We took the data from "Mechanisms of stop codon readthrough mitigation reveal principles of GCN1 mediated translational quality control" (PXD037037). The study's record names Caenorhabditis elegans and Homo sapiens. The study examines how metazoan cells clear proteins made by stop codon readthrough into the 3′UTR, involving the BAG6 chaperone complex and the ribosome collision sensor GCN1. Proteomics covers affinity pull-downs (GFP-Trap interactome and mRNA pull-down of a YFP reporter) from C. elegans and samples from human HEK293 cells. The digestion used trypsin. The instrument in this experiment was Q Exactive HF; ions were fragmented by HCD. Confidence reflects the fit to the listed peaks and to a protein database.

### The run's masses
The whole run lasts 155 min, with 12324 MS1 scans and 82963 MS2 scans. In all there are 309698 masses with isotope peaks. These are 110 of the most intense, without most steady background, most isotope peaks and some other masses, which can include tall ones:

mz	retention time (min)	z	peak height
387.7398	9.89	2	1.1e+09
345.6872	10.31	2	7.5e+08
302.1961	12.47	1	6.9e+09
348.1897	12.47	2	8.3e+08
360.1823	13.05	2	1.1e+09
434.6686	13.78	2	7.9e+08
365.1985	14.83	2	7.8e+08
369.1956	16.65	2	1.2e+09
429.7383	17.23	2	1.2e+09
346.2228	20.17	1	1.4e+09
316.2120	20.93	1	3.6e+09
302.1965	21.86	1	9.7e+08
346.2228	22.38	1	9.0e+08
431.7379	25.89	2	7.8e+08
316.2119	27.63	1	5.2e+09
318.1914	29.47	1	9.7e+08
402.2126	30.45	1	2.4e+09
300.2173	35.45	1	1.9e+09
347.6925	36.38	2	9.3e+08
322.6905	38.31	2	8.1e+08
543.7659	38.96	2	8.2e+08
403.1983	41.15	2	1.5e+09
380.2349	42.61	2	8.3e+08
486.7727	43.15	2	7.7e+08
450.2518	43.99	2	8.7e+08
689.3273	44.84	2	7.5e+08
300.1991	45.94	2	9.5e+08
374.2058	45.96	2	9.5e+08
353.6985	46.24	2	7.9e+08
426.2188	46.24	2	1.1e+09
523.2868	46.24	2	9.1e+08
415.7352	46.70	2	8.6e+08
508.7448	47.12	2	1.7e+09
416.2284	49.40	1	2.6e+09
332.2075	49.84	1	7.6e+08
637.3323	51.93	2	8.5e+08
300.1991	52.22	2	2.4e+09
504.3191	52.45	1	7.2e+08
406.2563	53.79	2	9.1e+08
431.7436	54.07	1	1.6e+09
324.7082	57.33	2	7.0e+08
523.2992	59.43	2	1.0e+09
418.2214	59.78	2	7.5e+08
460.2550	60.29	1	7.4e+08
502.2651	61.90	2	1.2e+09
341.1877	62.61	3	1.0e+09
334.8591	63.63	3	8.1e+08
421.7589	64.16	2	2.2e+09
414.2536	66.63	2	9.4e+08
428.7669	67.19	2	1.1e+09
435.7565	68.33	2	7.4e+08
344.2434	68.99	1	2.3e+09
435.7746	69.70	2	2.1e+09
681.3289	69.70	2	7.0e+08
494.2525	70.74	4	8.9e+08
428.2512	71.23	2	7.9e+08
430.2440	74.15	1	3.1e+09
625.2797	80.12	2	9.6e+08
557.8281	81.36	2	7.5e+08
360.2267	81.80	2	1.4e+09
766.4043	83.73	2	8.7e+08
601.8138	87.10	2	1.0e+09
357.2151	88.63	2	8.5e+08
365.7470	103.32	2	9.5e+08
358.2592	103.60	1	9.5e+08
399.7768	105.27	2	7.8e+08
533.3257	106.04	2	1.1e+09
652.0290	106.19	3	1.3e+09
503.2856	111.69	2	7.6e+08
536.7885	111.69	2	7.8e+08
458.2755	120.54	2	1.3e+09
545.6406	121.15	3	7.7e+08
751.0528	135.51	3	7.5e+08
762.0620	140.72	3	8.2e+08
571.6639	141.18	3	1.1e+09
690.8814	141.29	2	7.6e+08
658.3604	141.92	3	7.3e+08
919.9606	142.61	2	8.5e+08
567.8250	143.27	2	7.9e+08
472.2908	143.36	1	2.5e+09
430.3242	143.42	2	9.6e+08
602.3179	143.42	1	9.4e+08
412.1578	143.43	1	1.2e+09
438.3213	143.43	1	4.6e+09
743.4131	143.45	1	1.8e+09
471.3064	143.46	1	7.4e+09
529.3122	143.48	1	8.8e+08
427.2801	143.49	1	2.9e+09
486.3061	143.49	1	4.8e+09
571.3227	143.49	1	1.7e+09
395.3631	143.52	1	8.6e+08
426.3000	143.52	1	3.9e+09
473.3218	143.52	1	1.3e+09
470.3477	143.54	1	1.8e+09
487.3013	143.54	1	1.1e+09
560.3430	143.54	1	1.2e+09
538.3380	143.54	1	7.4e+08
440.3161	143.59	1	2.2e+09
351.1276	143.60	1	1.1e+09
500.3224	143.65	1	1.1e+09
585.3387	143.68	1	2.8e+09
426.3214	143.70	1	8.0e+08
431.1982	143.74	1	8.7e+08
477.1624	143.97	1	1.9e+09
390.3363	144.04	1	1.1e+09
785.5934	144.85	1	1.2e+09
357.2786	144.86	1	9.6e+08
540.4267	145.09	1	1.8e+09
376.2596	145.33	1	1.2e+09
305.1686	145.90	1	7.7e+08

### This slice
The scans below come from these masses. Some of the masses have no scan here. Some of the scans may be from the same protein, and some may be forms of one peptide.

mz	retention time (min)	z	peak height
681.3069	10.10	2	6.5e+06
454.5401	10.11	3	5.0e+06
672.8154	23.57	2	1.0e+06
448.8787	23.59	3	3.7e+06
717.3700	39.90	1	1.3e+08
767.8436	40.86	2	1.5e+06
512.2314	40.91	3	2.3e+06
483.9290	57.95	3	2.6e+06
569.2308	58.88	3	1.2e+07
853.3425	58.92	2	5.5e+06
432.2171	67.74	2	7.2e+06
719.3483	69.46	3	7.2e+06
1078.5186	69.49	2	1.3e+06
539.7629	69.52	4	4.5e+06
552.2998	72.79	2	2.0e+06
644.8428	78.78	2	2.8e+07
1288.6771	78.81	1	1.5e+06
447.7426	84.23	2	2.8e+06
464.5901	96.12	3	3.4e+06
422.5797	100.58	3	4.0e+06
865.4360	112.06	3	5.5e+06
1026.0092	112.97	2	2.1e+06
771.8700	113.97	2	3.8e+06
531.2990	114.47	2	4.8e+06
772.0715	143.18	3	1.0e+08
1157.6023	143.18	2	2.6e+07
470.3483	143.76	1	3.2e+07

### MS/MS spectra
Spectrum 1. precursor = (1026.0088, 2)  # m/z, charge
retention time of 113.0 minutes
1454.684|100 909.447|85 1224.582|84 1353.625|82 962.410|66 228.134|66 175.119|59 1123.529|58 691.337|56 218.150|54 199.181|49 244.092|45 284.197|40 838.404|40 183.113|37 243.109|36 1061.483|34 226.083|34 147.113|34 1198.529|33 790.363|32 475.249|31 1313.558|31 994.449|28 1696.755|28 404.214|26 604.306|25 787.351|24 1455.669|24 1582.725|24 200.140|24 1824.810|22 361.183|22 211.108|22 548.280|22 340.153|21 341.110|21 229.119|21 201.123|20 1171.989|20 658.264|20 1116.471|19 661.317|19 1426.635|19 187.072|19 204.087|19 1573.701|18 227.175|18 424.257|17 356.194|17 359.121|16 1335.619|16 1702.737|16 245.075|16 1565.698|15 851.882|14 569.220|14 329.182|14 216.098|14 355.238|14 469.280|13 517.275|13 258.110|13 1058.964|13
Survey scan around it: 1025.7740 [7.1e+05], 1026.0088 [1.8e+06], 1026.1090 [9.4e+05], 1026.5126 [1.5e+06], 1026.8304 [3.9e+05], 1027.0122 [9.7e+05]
Interpreted peaks: 175.119 = y1; 183.113 = int(TV-H2O); 187.072 = int(DA); 199.181 = a2; 201.123 = int(TV); 227.175 = b2; 228.134 = int(GVA); 243.109 = int(NQ); 284.197 = b3; 355.238 = b4; 356.194 = int(IGAN); 361.183 = y3; 469.280 = b5; 517.275 = y5; 604.306 = y6; 691.337 = y7; 838.404 = y8; 909.447 = y9; 1123.529 = y11; 1224.582 = y12; 1335.619 = y13-H2O; 1353.625 = y13; 1454.684 = y14; 1565.698 = y15-NH3; 1582.725 = y15; 1696.755 = y16; 1824.810 = y18
Candidate: LIGANQTETVDAFSSGVADR
How sure: 0.99

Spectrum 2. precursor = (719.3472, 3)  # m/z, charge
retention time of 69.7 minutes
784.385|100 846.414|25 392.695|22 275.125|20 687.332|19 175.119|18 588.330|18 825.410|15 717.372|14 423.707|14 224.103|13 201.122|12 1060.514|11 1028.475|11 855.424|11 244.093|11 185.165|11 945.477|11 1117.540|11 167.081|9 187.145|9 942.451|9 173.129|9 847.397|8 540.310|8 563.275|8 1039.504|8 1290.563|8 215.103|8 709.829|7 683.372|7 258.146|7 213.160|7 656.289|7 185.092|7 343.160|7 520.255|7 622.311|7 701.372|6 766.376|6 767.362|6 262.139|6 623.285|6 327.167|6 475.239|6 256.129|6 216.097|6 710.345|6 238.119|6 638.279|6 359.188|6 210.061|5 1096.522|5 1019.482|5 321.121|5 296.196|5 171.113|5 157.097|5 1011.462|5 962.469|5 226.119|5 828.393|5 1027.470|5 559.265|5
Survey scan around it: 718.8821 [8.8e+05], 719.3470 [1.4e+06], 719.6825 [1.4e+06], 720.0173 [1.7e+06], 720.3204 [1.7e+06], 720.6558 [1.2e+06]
Interpreted peaks: 157.097 = int(PS-CO); 167.081 = int(PS-H2O); 173.129 = int(SL-CO); 185.092 = int(PS); 201.122 = int(SL); 215.103 = int(VD); 216.097 = int(NE-CO); 238.119 = int(PSA-H2O); 244.093 = int(NE); 256.129 = int(PSA); 258.146 = y2-H2O; 275.125 = b2; 359.188 = b6++; 392.695 = y7++; 423.707 = b7++; 475.239 = b4; 520.255 = y10++; 559.265 = b10++; 588.330 = b5; 638.279 = int(PPANEE); 687.332 = y6; 717.372 = b6; 766.376 = y7-H2O; 767.362 = y7-NH3; 784.385 = y7; 828.393 = b7-H2O; 846.414 = b7; 855.424 = y8; 942.451 = y9; 945.477 = b8; 1039.504 = y10; 1060.514 = b9; 1096.522 = y11; 1117.540 = b10
Candidate: HHSLIEEVDGPSAPPANEEK
How sure: 0.99

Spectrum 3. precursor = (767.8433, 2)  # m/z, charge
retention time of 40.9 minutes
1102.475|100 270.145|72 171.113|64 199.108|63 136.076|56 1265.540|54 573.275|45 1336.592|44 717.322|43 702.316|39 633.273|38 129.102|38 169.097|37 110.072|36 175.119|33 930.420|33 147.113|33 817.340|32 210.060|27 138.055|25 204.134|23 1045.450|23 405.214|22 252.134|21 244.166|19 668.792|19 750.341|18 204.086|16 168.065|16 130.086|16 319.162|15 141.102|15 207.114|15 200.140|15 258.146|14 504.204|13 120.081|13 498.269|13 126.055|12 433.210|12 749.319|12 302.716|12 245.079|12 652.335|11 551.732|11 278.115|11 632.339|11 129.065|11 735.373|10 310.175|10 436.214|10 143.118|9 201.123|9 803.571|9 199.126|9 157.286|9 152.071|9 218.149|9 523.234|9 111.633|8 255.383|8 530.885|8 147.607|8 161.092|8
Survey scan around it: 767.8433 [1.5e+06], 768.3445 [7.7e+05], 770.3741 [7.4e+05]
Interpreted peaks: 110.072 = imm(H); 136.076 = imm(Y); 141.102 = int(PA-CO); 169.097 = int(PA); 171.113 = a2; 175.119 = y1; 199.108 = b2; 252.134 = b3-H2O; 270.145 = b3; 405.214 = a4; 433.210 = b4; 436.214 = y4; 523.234 = y9++; 573.275 = y5; 633.273 = y11++; 668.792 = y12++; 702.316 = y6; 717.322 = y13++; 817.340 = y7; 930.420 = y8; 1045.450 = y9; 1102.475 = y10; 1265.540 = y11; 1336.592 = y12
Candidate: TPAYGDLDEHSSSR
How sure: 0.99

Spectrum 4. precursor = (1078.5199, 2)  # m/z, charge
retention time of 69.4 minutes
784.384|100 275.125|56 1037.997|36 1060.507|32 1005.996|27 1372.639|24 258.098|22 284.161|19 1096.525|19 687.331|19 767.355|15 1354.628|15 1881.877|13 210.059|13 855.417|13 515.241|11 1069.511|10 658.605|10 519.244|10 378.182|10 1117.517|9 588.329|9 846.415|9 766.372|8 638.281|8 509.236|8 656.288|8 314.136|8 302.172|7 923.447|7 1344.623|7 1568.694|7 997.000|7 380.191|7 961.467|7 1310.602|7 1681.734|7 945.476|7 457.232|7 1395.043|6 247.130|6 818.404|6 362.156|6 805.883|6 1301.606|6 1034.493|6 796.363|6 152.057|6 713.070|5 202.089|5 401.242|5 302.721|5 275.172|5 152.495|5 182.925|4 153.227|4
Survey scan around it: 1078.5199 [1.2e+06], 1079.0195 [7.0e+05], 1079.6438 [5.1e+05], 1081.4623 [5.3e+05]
Same neutral mass as scan 2, at another charge and at about the same time. Shared peaks include that scan's b7, b8, b9, b10, y6, y7, y8 and y11.
Interpreted peaks: 247.130 = a2; 275.125 = b2; 362.156 = b3; 380.191 = int(PPAN); 457.232 = b4-H2O; 509.236 = int(PPANE); 519.244 = y4; 588.329 = b5; 687.331 = y6; 766.372 = y7-H2O; 767.355 = y7-NH3; 784.384 = y7; 846.415 = b7; 855.417 = y8; 945.476 = b8; 1060.507 = b9; 1069.511 = precursor-H2O++; 1096.525 = y11; 1117.517 = b10; 1301.606 = b12; 1310.602 = y13; 1354.628 = b13-H2O; 1372.639 = b13; 1568.694 = y15; 1881.877 = y18
Candidate: HHSLIEEVDGPSAPPANEEK
How sure: 0.99

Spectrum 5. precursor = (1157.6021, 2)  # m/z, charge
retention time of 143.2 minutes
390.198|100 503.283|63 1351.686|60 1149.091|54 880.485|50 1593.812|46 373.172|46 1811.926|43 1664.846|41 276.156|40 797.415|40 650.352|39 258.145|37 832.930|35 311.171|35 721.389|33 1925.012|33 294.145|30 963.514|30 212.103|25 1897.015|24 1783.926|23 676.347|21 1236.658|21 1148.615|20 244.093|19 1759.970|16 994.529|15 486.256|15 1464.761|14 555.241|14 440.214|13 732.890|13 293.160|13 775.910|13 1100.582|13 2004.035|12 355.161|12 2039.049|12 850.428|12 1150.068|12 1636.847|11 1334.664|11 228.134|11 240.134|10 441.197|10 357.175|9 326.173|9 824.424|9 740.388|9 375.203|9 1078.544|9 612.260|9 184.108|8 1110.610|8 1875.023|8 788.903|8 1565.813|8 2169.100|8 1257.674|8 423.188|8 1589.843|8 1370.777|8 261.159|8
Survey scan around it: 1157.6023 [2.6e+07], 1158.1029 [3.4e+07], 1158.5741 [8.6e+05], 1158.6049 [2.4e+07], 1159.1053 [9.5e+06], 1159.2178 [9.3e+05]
Interpreted peaks: 184.108 = a2; 212.103 = b2; 228.134 = int(LN); 244.093 = int(NE); 258.145 = y2-H2O; 261.159 = int(FL); 276.156 = y2; 293.160 = b3-H2O; 294.145 = b3-NH3; 311.171 = b3; 326.173 = int(PVE); 357.175 = int(LNE); 373.172 = y3-NH3; 375.203 = int(FLN); 390.198 = y3; 423.188 = b4-NH3; 440.214 = b4; 441.197 = int(PVED); 486.256 = y4-NH3; 503.283 = y4; 555.241 = b5; 612.260 = b6; 650.352 = y5; 676.347 = b12++; 721.389 = y6; 732.890 = b13++; 788.903 = b14-NH3++; 797.415 = b14++; 824.424 = b15-NH3++; 832.930 = b15++; 850.428 = y7; 880.485 = y15++; 963.514 = y8; 994.529 = b9; 1078.544 = y9; 1100.582 = y19++; 1149.091 = precursor-NH3++; 1236.658 = b11; 1334.664 = b12-NH3; 1351.686 = b12; 1464.761 = b13; 1565.813 = a14; 1589.843 = y13; 1593.812 = b14; 1636.847 = a15; 1664.846 = b15; 1759.970 = y15; 1783.926 = a16; 1811.926 = b16; 1897.015 = a17; 1925.012 = b17; 2004.035 = y17; 2039.049 = b18
Candidate: NPVEDGILRIEDLEAFLNEK
How sure: 0.99

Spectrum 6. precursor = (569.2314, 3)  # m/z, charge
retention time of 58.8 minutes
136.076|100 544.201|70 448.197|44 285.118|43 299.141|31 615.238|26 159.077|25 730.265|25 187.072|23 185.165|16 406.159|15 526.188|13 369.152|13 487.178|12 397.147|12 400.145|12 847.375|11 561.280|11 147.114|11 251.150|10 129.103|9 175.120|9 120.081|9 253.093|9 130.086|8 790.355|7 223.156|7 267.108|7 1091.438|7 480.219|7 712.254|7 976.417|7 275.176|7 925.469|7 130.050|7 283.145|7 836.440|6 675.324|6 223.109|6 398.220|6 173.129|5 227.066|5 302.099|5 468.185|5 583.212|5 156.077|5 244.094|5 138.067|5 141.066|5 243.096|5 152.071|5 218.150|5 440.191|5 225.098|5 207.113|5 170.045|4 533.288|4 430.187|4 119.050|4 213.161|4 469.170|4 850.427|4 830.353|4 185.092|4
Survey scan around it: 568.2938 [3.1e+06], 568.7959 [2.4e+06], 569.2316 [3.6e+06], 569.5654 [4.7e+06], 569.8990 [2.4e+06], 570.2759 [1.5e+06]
Interpreted peaks: 120.081 = imm(F); 130.050 = y1-H2O; 136.076 = imm(Y); 159.077 = int(GE-CO); 187.072 = int(GE); 223.156 = int(HI-CO); 225.098 = int(DH-CO); 244.094 = y4++; 251.150 = int(HI); 253.093 = int(DH); 267.108 = y2-H2O; 283.145 = a2; 285.118 = y2; 302.099 = int(DGE); 397.147 = int(GSDH); 398.220 = int(FHI); 400.145 = y3; 430.187 = b3-H2O; 448.197 = b3; 469.170 = y4-H2O; 480.219 = int(HIND); 487.178 = y4; 526.188 = y5-H2O; 533.288 = a4; 544.201 = y5; 561.280 = b4; 615.238 = y6; 675.324 = b5; 712.254 = y7-H2O; 730.265 = y7; 790.355 = b6; 830.353 = b7-NH3; 847.375 = b7; 976.417 = b8; 1091.438 = b9
Candidate: YFHINDGEDAGSDHE
How sure: 0.99

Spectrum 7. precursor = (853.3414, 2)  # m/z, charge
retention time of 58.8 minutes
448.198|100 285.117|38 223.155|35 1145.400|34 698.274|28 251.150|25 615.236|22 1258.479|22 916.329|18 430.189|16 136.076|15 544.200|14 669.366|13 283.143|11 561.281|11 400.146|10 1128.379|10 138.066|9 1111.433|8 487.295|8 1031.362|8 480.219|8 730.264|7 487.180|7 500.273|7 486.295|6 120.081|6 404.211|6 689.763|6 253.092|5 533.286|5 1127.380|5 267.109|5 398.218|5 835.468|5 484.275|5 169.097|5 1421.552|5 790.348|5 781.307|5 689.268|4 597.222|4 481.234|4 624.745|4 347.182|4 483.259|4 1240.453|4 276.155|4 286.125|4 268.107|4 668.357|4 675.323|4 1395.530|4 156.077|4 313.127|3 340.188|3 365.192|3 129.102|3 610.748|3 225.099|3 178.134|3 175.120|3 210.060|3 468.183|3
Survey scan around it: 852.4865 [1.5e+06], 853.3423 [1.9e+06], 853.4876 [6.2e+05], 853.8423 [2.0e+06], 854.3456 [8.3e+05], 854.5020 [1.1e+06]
Same neutral mass as scan 6, in a different charge state and at about the same time. The peaks in common include that scan's b5, b6, y2, y3, y4, y5, y6 and y7.
Interpreted peaks: 120.081 = imm(F); 136.076 = imm(Y); 223.155 = int(HI-CO); 225.099 = int(DH-CO); 251.150 = int(HI); 253.092 = int(DH); 267.109 = y2-H2O; 283.143 = a2; 285.117 = y2; 365.192 = int(HIN); 398.218 = int(FHI); 400.146 = y3; 430.189 = b3-H2O; 448.198 = b3; 480.219 = int(HIND); 487.180 = y4; 533.286 = a4; 544.200 = y5; 561.281 = b4; 597.222 = y6-H2O; 615.236 = y6; 675.323 = b5; 689.268 = y13-H2O++; 689.763 = y13-NH3++; 698.274 = y13++; 730.264 = y7; 790.348 = b6; 916.329 = y9; 1031.362 = y10; 1127.380 = y11-H2O; 1128.379 = y11-NH3; 1145.400 = y11; 1258.479 = y12; 1395.530 = y13; 1421.552 = b13
Candidate: YFHINDGEDAGSDHE
How sure: 0.99

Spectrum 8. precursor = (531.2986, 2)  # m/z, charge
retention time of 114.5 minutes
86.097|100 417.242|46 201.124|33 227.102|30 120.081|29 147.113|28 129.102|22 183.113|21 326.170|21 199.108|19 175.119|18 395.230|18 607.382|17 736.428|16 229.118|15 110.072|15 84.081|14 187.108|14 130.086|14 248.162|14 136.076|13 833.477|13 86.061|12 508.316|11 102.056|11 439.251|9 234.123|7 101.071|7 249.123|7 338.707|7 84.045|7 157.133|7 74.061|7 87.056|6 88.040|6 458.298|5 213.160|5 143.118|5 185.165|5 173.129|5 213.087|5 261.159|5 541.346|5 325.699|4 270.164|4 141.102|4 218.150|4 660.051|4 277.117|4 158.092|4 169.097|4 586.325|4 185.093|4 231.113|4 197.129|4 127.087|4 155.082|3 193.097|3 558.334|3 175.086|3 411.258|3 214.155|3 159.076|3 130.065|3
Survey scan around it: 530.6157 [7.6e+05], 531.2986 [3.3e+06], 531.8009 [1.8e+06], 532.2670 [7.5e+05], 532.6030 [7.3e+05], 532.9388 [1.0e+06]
Interpreted peaks: 74.061 = imm(T); 84.045 = imm(E-H2O); 84.081 = imm(K-NH3); 86.097 = imm(L/I); 88.040 = imm(D); 102.056 = imm(E); 120.081 = imm(F); 129.102 = y1-H2O; 130.086 = y1-NH3; 147.113 = y1; 185.093 = int(DP-CO); 185.165 = int(VI-CO); 199.108 = int(PE-CO); 201.124 = a2; 213.087 = int(DP); 213.160 = int(VI); 227.102 = int(PE); 229.118 = b2; 231.113 = int(FT-H2O); 248.162 = y2; 249.123 = int(FT); 261.159 = int(IF); 326.170 = b3; 395.230 = y3; 417.242 = y7++; 508.316 = y4; 586.325 = int(PEVIF); 607.382 = y5; 736.428 = y6; 833.477 = y7
Candidate: LDPEVIFTK
How sure: 0.99

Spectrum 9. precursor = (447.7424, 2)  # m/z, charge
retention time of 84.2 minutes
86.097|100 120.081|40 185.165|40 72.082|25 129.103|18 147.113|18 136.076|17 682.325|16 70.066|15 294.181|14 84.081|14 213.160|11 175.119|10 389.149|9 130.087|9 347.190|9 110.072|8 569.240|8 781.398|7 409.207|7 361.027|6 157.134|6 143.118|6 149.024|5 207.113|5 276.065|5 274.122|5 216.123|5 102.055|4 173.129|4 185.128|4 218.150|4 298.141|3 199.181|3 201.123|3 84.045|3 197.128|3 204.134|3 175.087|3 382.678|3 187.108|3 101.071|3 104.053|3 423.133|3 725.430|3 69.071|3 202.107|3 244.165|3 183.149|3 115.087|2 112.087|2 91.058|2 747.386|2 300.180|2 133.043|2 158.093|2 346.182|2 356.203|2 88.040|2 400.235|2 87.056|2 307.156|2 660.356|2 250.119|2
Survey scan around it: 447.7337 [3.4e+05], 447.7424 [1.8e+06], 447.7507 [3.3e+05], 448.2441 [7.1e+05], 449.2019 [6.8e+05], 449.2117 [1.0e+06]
Interpreted peaks: 72.082 = imm(V); 84.081 = imm(K-NH3); 86.097 = imm(L/I); 88.040 = imm(D); 120.081 = imm(F); 129.103 = y1-H2O; 130.087 = y1-NH3; 133.043 = imm(C(cam)); 147.113 = y1; 185.165 = a2; 213.160 = b2; 274.122 = int(LC[Carbamidomethyl]); 276.065 = int(C[Carbamidomethyl]D); 294.181 = y2; 389.149 = int(LC[Carbamidomethyl]D); 409.207 = y3; 423.133 = int(C[Carbamidomethyl]DF); 569.240 = y4; 682.325 = y5; 781.398 = y6
Candidate: IVLC[Carbamidomethyl]DFK
How sure: 0.99

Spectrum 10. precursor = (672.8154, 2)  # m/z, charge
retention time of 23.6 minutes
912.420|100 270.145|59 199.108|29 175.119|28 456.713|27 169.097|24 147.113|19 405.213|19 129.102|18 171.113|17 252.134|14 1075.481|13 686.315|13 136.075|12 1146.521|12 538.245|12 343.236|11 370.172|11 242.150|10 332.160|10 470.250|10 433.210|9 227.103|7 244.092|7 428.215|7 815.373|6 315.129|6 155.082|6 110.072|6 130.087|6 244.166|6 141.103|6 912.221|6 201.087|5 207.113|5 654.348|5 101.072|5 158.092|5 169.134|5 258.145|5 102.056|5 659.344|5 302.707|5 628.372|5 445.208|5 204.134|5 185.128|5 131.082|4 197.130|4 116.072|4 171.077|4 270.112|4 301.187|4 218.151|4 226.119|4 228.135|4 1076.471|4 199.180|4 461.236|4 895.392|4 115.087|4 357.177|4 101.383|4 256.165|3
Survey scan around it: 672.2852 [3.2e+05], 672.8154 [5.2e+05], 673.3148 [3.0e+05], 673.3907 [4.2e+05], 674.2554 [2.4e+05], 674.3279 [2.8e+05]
Interpreted peaks: 102.056 = imm(E); 110.072 = imm(H); 136.075 = imm(Y); 141.103 = int(PA-CO); 158.092 = y1-NH3; 169.097 = int(PA); 171.113 = a2; 175.119 = y1; 199.108 = b2; 227.103 = int(PE); 242.150 = a3; 252.134 = b3-H2O; 270.145 = b3; 332.160 = int(PAY); 405.213 = a4; 433.210 = b4; 456.713 = y8++; 470.250 = y4; 538.245 = y9++; 815.373 = y7; 895.392 = y8-NH3; 912.420 = y8; 1075.481 = y9; 1146.521 = y10
Candidate: TPAYPESEHSAR
How sure: 0.99

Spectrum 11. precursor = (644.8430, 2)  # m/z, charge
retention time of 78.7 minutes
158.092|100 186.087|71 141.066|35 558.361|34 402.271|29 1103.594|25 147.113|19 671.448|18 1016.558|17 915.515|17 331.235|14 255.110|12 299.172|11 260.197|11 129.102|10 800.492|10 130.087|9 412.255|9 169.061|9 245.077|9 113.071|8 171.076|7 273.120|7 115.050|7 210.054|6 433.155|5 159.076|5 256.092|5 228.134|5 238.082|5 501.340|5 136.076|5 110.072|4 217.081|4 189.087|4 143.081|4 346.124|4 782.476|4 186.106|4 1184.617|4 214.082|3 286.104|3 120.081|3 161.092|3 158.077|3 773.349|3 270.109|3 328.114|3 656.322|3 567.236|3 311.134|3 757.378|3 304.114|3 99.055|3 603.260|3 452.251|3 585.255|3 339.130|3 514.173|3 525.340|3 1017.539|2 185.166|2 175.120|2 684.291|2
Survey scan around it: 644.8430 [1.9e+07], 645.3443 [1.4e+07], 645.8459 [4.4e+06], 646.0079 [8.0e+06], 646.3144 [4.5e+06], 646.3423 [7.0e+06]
Interpreted peaks: 129.102 = y1-H2O; 130.087 = y1-NH3; 141.066 = int(AS-H2O); 143.081 = int(AA); 147.113 = y1; 158.092 = a2; 159.076 = int(AS); 161.092 = int(ST-CO); 169.061 = b2-NH3; 171.076 = int(ST-H2O); 186.087 = b2; 189.087 = int(ST); 217.081 = int(TD); 228.134 = int(GVA); 245.077 = int(DE); 255.110 = b3-H2O; 256.092 = b3-NH3; 260.197 = y2; 273.120 = b3; 286.104 = int(STD-H2O); 299.172 = int(GVAA); 304.114 = int(STD); 328.114 = int(TDE-H2O); 331.235 = y3; 346.124 = int(TDE); 402.271 = y4; 433.155 = int(STDE); 501.340 = y5; 558.361 = y6; 671.448 = y7; 782.476 = y8-H2O; 800.492 = y8; 915.515 = y9; 1016.558 = y10; 1103.594 = y11
Candidate: NASTDEIGVAAIK
How sure: 0.99

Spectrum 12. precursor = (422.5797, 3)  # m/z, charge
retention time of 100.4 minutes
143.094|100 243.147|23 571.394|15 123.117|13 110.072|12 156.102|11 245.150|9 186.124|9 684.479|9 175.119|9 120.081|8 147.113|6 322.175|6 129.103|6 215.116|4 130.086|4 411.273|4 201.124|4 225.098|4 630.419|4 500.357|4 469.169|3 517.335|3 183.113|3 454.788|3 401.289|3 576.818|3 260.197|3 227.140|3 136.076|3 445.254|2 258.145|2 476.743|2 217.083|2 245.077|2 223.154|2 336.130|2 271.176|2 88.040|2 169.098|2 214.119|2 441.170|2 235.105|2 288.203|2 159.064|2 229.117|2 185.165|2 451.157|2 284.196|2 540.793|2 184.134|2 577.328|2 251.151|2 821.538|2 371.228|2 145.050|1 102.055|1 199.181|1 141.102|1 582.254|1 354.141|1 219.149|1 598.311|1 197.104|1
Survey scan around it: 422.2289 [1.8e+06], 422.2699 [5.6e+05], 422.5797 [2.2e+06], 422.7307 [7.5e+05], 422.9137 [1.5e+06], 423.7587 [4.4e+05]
Interpreted peaks: 88.040 = imm(D); 102.055 = imm(E); 110.072 = imm(H); 175.119 = y1; 201.124 = a2; 229.117 = b2; 271.176 = y2-NH3; 284.196 = int(IAV); 288.203 = y2; 336.130 = int(ESH-H2O); 354.141 = int(ESH); 401.289 = y3; 411.273 = y7++; 454.788 = y8++; 469.169 = int(DESH); 500.357 = y4; 571.394 = y5; 576.818 = y10++; 582.254 = b5; 684.479 = y6; 821.538 = y7
Candidate: LDESHIAVILR
How sure: 0.99

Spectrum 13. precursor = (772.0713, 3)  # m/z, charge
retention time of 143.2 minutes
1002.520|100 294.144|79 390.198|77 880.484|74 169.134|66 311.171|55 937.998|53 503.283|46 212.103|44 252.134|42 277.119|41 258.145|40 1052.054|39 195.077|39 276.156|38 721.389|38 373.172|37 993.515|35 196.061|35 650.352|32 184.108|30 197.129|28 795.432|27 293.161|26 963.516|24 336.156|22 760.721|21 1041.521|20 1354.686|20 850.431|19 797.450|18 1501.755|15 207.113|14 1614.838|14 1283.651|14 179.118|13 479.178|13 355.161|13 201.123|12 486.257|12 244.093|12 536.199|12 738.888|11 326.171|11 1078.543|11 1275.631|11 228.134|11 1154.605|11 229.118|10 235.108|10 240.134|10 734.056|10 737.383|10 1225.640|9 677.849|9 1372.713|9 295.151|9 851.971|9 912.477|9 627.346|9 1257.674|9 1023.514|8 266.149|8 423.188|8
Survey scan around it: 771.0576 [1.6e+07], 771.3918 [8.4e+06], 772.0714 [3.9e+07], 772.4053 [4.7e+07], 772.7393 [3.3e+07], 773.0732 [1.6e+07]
The same neutral mass as scan 5, in a different charge state and at about the same time. Shared peaks include that scan's y3, y4, y5, y6, y7, y8, y9 and y15++.
Interpreted peaks: 169.134 = int(PV-CO); 184.108 = a2; 195.077 = b2-NH3; 197.129 = int(PV); 201.123 = int(VE-CO); 212.103 = b2; 228.134 = int(LN); 229.118 = int(VE); 244.093 = int(NE); 258.145 = y2-H2O; 276.156 = y2; 293.161 = b3-H2O; 294.144 = b3-NH3; 311.171 = b3; 326.171 = int(PVE); 373.172 = y3-NH3; 390.198 = y3; 423.188 = b4-NH3; 486.257 = y4-NH3; 503.283 = y4; 650.352 = y5; 721.389 = y6; 734.056 = y19+++; 738.888 = y12++; 795.432 = y13++; 850.431 = y7; 851.971 = y14++; 880.484 = y15++; 937.998 = y16++; 963.516 = y8; 993.515 = y17-H2O++; 1002.520 = y17++; 1052.054 = y18++; 1078.543 = y9
Candidate: NPVEDGILRIEDLEAFLNEK
How sure: 0.99

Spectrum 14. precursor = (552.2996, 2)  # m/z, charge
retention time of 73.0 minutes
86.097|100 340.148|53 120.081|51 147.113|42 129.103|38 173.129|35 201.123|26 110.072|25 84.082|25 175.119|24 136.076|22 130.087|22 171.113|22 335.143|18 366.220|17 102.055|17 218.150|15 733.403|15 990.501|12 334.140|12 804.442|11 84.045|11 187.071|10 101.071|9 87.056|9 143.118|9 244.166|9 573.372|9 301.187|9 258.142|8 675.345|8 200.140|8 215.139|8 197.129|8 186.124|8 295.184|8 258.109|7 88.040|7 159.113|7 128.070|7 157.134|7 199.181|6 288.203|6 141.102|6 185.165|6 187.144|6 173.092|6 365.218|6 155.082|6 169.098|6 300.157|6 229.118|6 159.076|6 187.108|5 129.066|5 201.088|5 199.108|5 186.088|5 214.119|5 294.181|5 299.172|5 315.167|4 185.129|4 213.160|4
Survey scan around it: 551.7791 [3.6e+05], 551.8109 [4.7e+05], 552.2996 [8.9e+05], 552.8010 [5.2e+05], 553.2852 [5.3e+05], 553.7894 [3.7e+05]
Interpreted peaks: 84.045 = imm(E-H2O); 86.097 = imm(L/I); 102.055 = imm(E); 143.118 = a2; 171.113 = b2; 175.119 = y1; 258.109 = int(GEA); 288.203 = y2; 300.157 = b3; 573.372 = y5; 733.403 = y6; 804.442 = y7; 990.501 = y9
Candidate: LGEAC[Carbamidomethyl]SVVLR
How sure: 0.99

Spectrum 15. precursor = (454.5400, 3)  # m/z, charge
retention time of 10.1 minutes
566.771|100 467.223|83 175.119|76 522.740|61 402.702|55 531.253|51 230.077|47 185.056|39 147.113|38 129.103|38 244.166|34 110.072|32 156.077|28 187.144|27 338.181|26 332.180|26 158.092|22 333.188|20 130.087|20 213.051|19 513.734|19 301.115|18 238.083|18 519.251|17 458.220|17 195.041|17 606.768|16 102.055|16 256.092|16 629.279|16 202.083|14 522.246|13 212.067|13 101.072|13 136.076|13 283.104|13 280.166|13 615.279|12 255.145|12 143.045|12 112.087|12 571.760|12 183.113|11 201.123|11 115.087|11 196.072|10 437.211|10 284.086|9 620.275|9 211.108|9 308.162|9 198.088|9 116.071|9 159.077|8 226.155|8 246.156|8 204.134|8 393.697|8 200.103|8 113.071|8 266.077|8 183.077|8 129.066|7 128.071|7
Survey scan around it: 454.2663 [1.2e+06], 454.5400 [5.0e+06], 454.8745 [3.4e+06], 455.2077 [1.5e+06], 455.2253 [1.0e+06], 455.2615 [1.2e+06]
Interpreted peaks: 101.072 = imm(Q); 102.055 = imm(E); 112.087 = imm(R-NH3); 158.092 = y1-NH3; 159.077 = int(SA); 175.119 = y1; 200.103 = int(AQ); 202.083 = a2; 212.067 = b2-H2O; 213.051 = b2-NH3; 230.077 = b2; 246.156 = y2; 283.104 = b3-H2O; 284.086 = b3-NH3; 301.115 = b3; 333.188 = y3; 338.181 = y6++; 393.697 = y7-H2O++; 402.702 = y7++; 458.220 = y8-H2O++; 467.223 = y8++; 519.251 = y5; 522.246 = y9-H2O++; 522.740 = y9-NH3++; 531.253 = y9++; 566.771 = y10++; 615.279 = y11-NH3++
Candidate: DNAQEERGESAR
How sure: 0.99

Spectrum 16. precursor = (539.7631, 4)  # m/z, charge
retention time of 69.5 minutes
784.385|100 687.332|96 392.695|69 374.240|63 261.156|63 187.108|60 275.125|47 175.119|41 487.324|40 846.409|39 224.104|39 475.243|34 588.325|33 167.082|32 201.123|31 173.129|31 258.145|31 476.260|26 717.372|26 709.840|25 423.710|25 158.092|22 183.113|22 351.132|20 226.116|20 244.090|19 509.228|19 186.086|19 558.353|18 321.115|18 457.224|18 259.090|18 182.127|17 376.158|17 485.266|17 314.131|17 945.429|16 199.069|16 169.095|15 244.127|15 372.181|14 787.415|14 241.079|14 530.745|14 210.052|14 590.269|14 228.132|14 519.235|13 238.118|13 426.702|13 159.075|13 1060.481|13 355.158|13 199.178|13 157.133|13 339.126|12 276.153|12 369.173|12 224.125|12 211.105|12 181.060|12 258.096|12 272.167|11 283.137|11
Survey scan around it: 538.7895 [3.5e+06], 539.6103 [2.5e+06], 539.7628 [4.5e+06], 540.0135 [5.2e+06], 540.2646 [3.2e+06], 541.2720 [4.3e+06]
The same neutral mass as scan 4, in a different charge state and at about the same time. Shared peaks include scan 4's b2, b5, b7, y4, y6 and y7.
Interpreted peaks: 258.145 = y2-H2O; 275.125 = b2; 276.153 = y2; 283.137 = int(PAN); 392.695 = y7++; 423.710 = b7++; 457.224 = b4-H2O; 475.243 = b4; 519.235 = y4; 588.325 = b5; 590.269 = y5; 687.332 = y6; 717.372 = b6; 784.385 = y7; 846.409 = b7
Candidate: HHSLIEEVDGPSAPPANEEK
How sure: 0.99

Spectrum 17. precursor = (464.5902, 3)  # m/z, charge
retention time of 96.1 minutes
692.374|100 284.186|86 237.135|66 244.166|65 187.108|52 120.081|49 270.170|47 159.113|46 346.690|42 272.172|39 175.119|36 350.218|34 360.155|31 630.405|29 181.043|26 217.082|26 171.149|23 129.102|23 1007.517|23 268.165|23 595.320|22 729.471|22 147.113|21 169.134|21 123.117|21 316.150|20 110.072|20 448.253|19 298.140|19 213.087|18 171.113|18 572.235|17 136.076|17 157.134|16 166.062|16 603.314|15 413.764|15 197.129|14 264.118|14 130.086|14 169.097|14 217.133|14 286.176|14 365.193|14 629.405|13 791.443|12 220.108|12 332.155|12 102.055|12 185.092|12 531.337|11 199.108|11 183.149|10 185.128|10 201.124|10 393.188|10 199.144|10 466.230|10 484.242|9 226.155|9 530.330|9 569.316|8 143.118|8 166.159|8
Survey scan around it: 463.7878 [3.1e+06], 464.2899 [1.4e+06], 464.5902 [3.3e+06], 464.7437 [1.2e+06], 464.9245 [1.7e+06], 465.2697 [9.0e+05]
Interpreted peaks: 102.055 = imm(E); 120.081 = imm(F); 159.113 = a2; 169.097 = b2-H2O; 175.119 = y1; 187.108 = b2; 268.165 = b3-H2O; 286.176 = b3; 298.140 = int(VSE-H2O); 316.150 = int(VSE); 346.690 = y5++; 448.253 = y3; 595.320 = y4; 692.374 = y5; 791.443 = y6; 1007.517 = y8
Candidate: VSVVSEVPFSK[Carboxymethyl]R
How sure: 0.75

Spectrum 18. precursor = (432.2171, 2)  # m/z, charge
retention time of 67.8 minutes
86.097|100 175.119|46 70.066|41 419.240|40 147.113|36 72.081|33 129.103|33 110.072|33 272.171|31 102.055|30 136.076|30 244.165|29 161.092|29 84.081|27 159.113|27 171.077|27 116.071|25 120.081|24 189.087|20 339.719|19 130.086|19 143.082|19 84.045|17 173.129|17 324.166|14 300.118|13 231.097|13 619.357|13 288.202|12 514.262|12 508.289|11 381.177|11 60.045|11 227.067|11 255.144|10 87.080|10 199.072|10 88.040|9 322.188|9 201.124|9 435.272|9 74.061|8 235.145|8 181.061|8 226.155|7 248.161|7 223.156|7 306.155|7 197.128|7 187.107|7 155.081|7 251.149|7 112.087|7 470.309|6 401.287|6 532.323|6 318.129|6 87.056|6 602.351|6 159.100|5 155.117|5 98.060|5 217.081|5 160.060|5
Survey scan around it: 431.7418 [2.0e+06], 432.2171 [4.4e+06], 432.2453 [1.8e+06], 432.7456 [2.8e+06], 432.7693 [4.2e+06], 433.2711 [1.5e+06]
Interpreted peaks: 60.045 = imm(S); 70.066 = imm(P); 84.045 = imm(E-H2O); 86.097 = imm(L/I); 88.040 = imm(D); 102.055 = a1; 112.087 = imm(R-NH3); 120.081 = imm(F); 175.119 = y1; 217.081 = a2; 227.067 = b2-H2O; 255.144 = y2-NH3; 272.171 = y2; 419.240 = y3; 532.323 = y4; 619.357 = y5
Candidate: EDSIFPR
How sure: 0.98

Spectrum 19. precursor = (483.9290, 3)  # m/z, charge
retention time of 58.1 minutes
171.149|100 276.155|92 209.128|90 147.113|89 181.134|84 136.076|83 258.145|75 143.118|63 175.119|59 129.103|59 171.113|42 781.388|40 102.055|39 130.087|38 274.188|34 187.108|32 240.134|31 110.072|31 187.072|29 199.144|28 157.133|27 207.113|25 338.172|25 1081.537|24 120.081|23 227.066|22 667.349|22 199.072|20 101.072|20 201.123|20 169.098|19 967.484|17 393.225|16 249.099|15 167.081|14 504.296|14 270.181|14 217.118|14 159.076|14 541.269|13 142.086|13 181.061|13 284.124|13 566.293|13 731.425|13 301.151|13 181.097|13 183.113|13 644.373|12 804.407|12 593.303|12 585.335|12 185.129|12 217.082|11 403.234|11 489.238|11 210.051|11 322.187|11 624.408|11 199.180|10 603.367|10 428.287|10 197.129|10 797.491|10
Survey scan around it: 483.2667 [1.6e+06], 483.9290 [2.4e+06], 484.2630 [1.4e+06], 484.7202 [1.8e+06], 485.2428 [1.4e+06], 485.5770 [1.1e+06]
Interpreted peaks: 102.055 = imm(E); 136.076 = imm(Y); 171.149 = a2; 175.119 = y1; 181.134 = b2-H2O; 199.144 = b2; 270.181 = b3; 274.188 = y2; 403.234 = y3; 541.269 = y8++; 566.293 = y4; 667.349 = y5; 781.388 = y6; 967.484 = y7; 1081.537 = y8
Candidate: VVAVNK[Carboxymethyl]NTYEVR
How sure: 0.75

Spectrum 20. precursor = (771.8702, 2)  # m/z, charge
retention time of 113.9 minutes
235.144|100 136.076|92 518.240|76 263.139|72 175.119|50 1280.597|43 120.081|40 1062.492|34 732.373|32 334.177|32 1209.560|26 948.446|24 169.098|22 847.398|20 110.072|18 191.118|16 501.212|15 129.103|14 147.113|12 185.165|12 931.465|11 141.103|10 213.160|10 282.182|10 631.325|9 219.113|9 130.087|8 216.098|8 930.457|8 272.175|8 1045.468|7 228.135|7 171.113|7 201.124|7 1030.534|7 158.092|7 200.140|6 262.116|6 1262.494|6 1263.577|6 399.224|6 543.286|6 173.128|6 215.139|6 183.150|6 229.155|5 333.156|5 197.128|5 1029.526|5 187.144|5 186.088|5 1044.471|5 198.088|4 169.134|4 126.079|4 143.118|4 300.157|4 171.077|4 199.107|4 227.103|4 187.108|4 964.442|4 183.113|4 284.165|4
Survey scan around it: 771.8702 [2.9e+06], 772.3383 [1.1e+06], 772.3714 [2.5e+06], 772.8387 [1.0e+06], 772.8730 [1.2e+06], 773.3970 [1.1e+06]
Interpreted peaks: 120.081 = imm(F); 136.076 = imm(Y); 143.118 = int(VA-CO); 158.092 = y1-NH3; 171.113 = int(VA); 175.119 = y1; 187.144 = int(TI-CO); 191.118 = int(AF-CO); 197.128 = int(TI-H2O); 198.088 = int(NT-H2O); 215.139 = int(TI); 216.098 = int(NT); 219.113 = int(AF); 235.144 = a2; 263.139 = b2; 333.156 = int(AFN); 334.177 = b3; 501.212 = y4-NH3; 518.240 = y4; 631.325 = y5; 732.373 = y6; 847.398 = y7; 948.446 = y8; 1044.471 = y9-H2O; 1045.468 = y9-NH3; 1062.492 = y9; 1209.560 = y10; 1263.577 = y11-NH3; 1280.597 = y11
Candidate: YVAFNTDTIPMDR
How sure: 0.99

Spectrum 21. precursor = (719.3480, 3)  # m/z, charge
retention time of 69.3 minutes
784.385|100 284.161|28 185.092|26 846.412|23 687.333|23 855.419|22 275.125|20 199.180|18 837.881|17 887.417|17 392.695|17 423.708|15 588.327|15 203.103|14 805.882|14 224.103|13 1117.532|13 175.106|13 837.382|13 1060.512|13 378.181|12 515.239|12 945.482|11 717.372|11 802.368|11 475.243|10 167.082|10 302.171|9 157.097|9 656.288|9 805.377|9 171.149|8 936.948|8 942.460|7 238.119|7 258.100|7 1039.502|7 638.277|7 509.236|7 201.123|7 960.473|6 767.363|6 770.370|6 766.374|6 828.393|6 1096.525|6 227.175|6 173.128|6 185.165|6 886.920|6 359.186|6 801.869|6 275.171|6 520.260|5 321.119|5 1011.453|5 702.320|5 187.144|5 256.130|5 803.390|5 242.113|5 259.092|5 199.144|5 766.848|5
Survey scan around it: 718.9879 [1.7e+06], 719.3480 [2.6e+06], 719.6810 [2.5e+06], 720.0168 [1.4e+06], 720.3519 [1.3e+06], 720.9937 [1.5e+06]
Same neutral mass as scan 16, in a different charge state and at about the same time. Recurring here: scan 16's b4, b5, b6, b7, b7++, y6, y7 and y7++.
Interpreted peaks: 157.097 = int(PS-CO); 167.082 = int(PS-H2O); 173.128 = int(SL-CO); 185.092 = int(PS); 199.180 = int(LI-CO); 201.123 = int(SL); 203.103 = y3++; 224.103 = int(GPS-H2O); 227.175 = int(LI); 238.119 = int(PSA-H2O); 242.113 = int(GPS); 256.130 = int(PSA); 259.092 = int(EE); 275.125 = b2; 359.186 = b6++; 392.695 = y7++; 423.708 = b7++; 475.243 = b4; 509.236 = int(PPANE); 520.260 = y10++; 588.327 = b5; 638.277 = int(PPANEE); 687.333 = y6; 717.372 = b6; 766.374 = y7-H2O; 767.363 = y7-NH3; 784.385 = y7; 828.393 = b7-H2O; 846.412 = b7; 855.419 = y8; 942.460 = y9; 945.482 = b8; 1039.502 = y10; 1060.512 = b9; 1096.525 = y11; 1117.532 = b10
Candidate: HHSLIEEVDGPSAPPANEEK
How sure: 0.99

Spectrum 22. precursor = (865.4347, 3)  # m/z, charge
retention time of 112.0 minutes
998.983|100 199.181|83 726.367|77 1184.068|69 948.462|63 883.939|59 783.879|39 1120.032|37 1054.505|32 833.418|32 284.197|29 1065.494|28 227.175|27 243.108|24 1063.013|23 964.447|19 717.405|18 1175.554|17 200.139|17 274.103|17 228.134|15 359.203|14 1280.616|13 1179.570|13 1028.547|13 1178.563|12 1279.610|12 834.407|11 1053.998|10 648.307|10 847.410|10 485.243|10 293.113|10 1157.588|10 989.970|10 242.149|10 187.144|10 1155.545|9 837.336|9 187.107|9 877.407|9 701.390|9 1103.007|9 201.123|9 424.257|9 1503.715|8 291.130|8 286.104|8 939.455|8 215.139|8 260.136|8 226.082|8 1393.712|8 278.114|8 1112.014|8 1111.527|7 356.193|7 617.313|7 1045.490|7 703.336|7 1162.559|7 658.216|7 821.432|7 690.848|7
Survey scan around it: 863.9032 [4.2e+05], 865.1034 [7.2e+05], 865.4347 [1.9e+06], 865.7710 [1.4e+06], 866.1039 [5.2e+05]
Interpreted peaks: 187.107 = int(SV); 199.181 = a2; 201.123 = int(TV); 227.175 = b2; 228.134 = int(GVA); 242.149 = int(IGA); 243.108 = int(NQ); 284.197 = b3; 356.193 = int(IGAN); 359.203 = y6++; 617.313 = y12++; 690.848 = y13++; 717.405 = y6; 726.367 = y14++; 783.879 = y15++; 833.418 = y16++; 883.939 = y17++; 939.455 = y18-H2O++; 948.462 = y18++; 989.970 = y19-H2O++; 998.983 = y19++; 1053.998 = y20-H2O++; 1054.505 = y20-NH3++; 1063.013 = y20++; 1111.527 = y21-NH3++; 1120.032 = y21++; 1155.545 = y22++; 1175.554 = y23-NH3++; 1184.068 = y23++
Candidate: LIGANQTETVDAFSSGVADREASVR selected as M+1
How sure: 0.99

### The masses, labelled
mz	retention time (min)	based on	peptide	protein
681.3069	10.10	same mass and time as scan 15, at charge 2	DNAQEERGESAR	cct-2
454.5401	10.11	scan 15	DNAQEERGESAR	cct-2
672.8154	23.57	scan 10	TPAYPESEHSAR	spt-5
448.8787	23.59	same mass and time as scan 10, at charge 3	TPAYPESEHSAR	spt-5
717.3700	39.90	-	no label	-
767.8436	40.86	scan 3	TPAYGDLDEHSSSR	spt-5
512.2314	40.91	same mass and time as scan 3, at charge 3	TPAYGDLDEHSSSR	spt-5
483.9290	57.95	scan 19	VVAVNK[Carboxymethyl]NTYEVR (uncertain)	rpl-22, if the peptide is right
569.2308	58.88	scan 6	YFHINDGEDAGSDHE	rpl-22
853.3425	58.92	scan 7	YFHINDGEDAGSDHE	rpl-22
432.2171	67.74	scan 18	EDSIFPR	inx-2
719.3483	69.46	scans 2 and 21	HHSLIEEVDGPSAPPANEEK	inx-2
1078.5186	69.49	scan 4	HHSLIEEVDGPSAPPANEEK	inx-2
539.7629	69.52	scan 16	HHSLIEEVDGPSAPPANEEK	inx-2
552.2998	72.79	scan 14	LGEAC[Carbamidomethyl]SVVLR	cct-2
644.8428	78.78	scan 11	NASTDEIGVAAIK	gsnl-1
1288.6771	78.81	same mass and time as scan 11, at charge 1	NASTDEIGVAAIK	gsnl-1
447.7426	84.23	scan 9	IVLC[Carbamidomethyl]DFK	inx-2
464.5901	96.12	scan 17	VSVVSEVPFSK[Carboxymethyl]R (uncertain)	rpl-22, if the peptide is right
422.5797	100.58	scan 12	LDESHIAVILR	gck-1
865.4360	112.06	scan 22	LIGANQTETVDAFSSGVADREASVR selected as M+1	gln-1
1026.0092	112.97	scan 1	LIGANQTETVDAFSSGVADR	gln-1
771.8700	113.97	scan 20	YVAFNTDTIPMDR	inx-2
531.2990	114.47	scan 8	LDPEVIFTK	gck-1
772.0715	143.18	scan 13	NPVEDGILRIEDLEAFLNEK	rpl-22
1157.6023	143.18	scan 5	NPVEDGILRIEDLEAFLNEK	rpl-22
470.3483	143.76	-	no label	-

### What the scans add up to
- Scans 1 and 22: 2 peptides of glutamine synthetase (gln-1, Q95YD1). These scans cover residues 309-333 of its 385 residues.
- Scans 2, 4, 9, 16, 18, 20 and 21: 4 peptides of Innexin-2 (inx-2, Q9U3K5). These scans cover residues 232-245, 380-392 and 397-416 of its 419 residues.
- Scans 3 and 10: 2 peptides of Transcription elongation factor SPT5 (spt-5, Q21338). These scans cover residues 853-866 and 938-949 of its 1208 residues.
- Scans 5, 6, 7 and 13: 2 peptides of Large ribosomal subunit protein eL22 (rpl-22, P52819). These scans cover residues 29-48 and 116-130 of its 130 residues. Scans 17 and 19 may belong here too.
- Scans 8 and 12: 2 peptides of Germinal center kinase 1 (gck-1, H2L099). These scans cover residues 28-36 and 126-136 of its 653 residues.
- Scans 14 and 15: 2 peptides of T-complex protein 1 subunit beta (cct-2, P47207). These scans cover residues 9-20 and 361-370 of its 529 residues.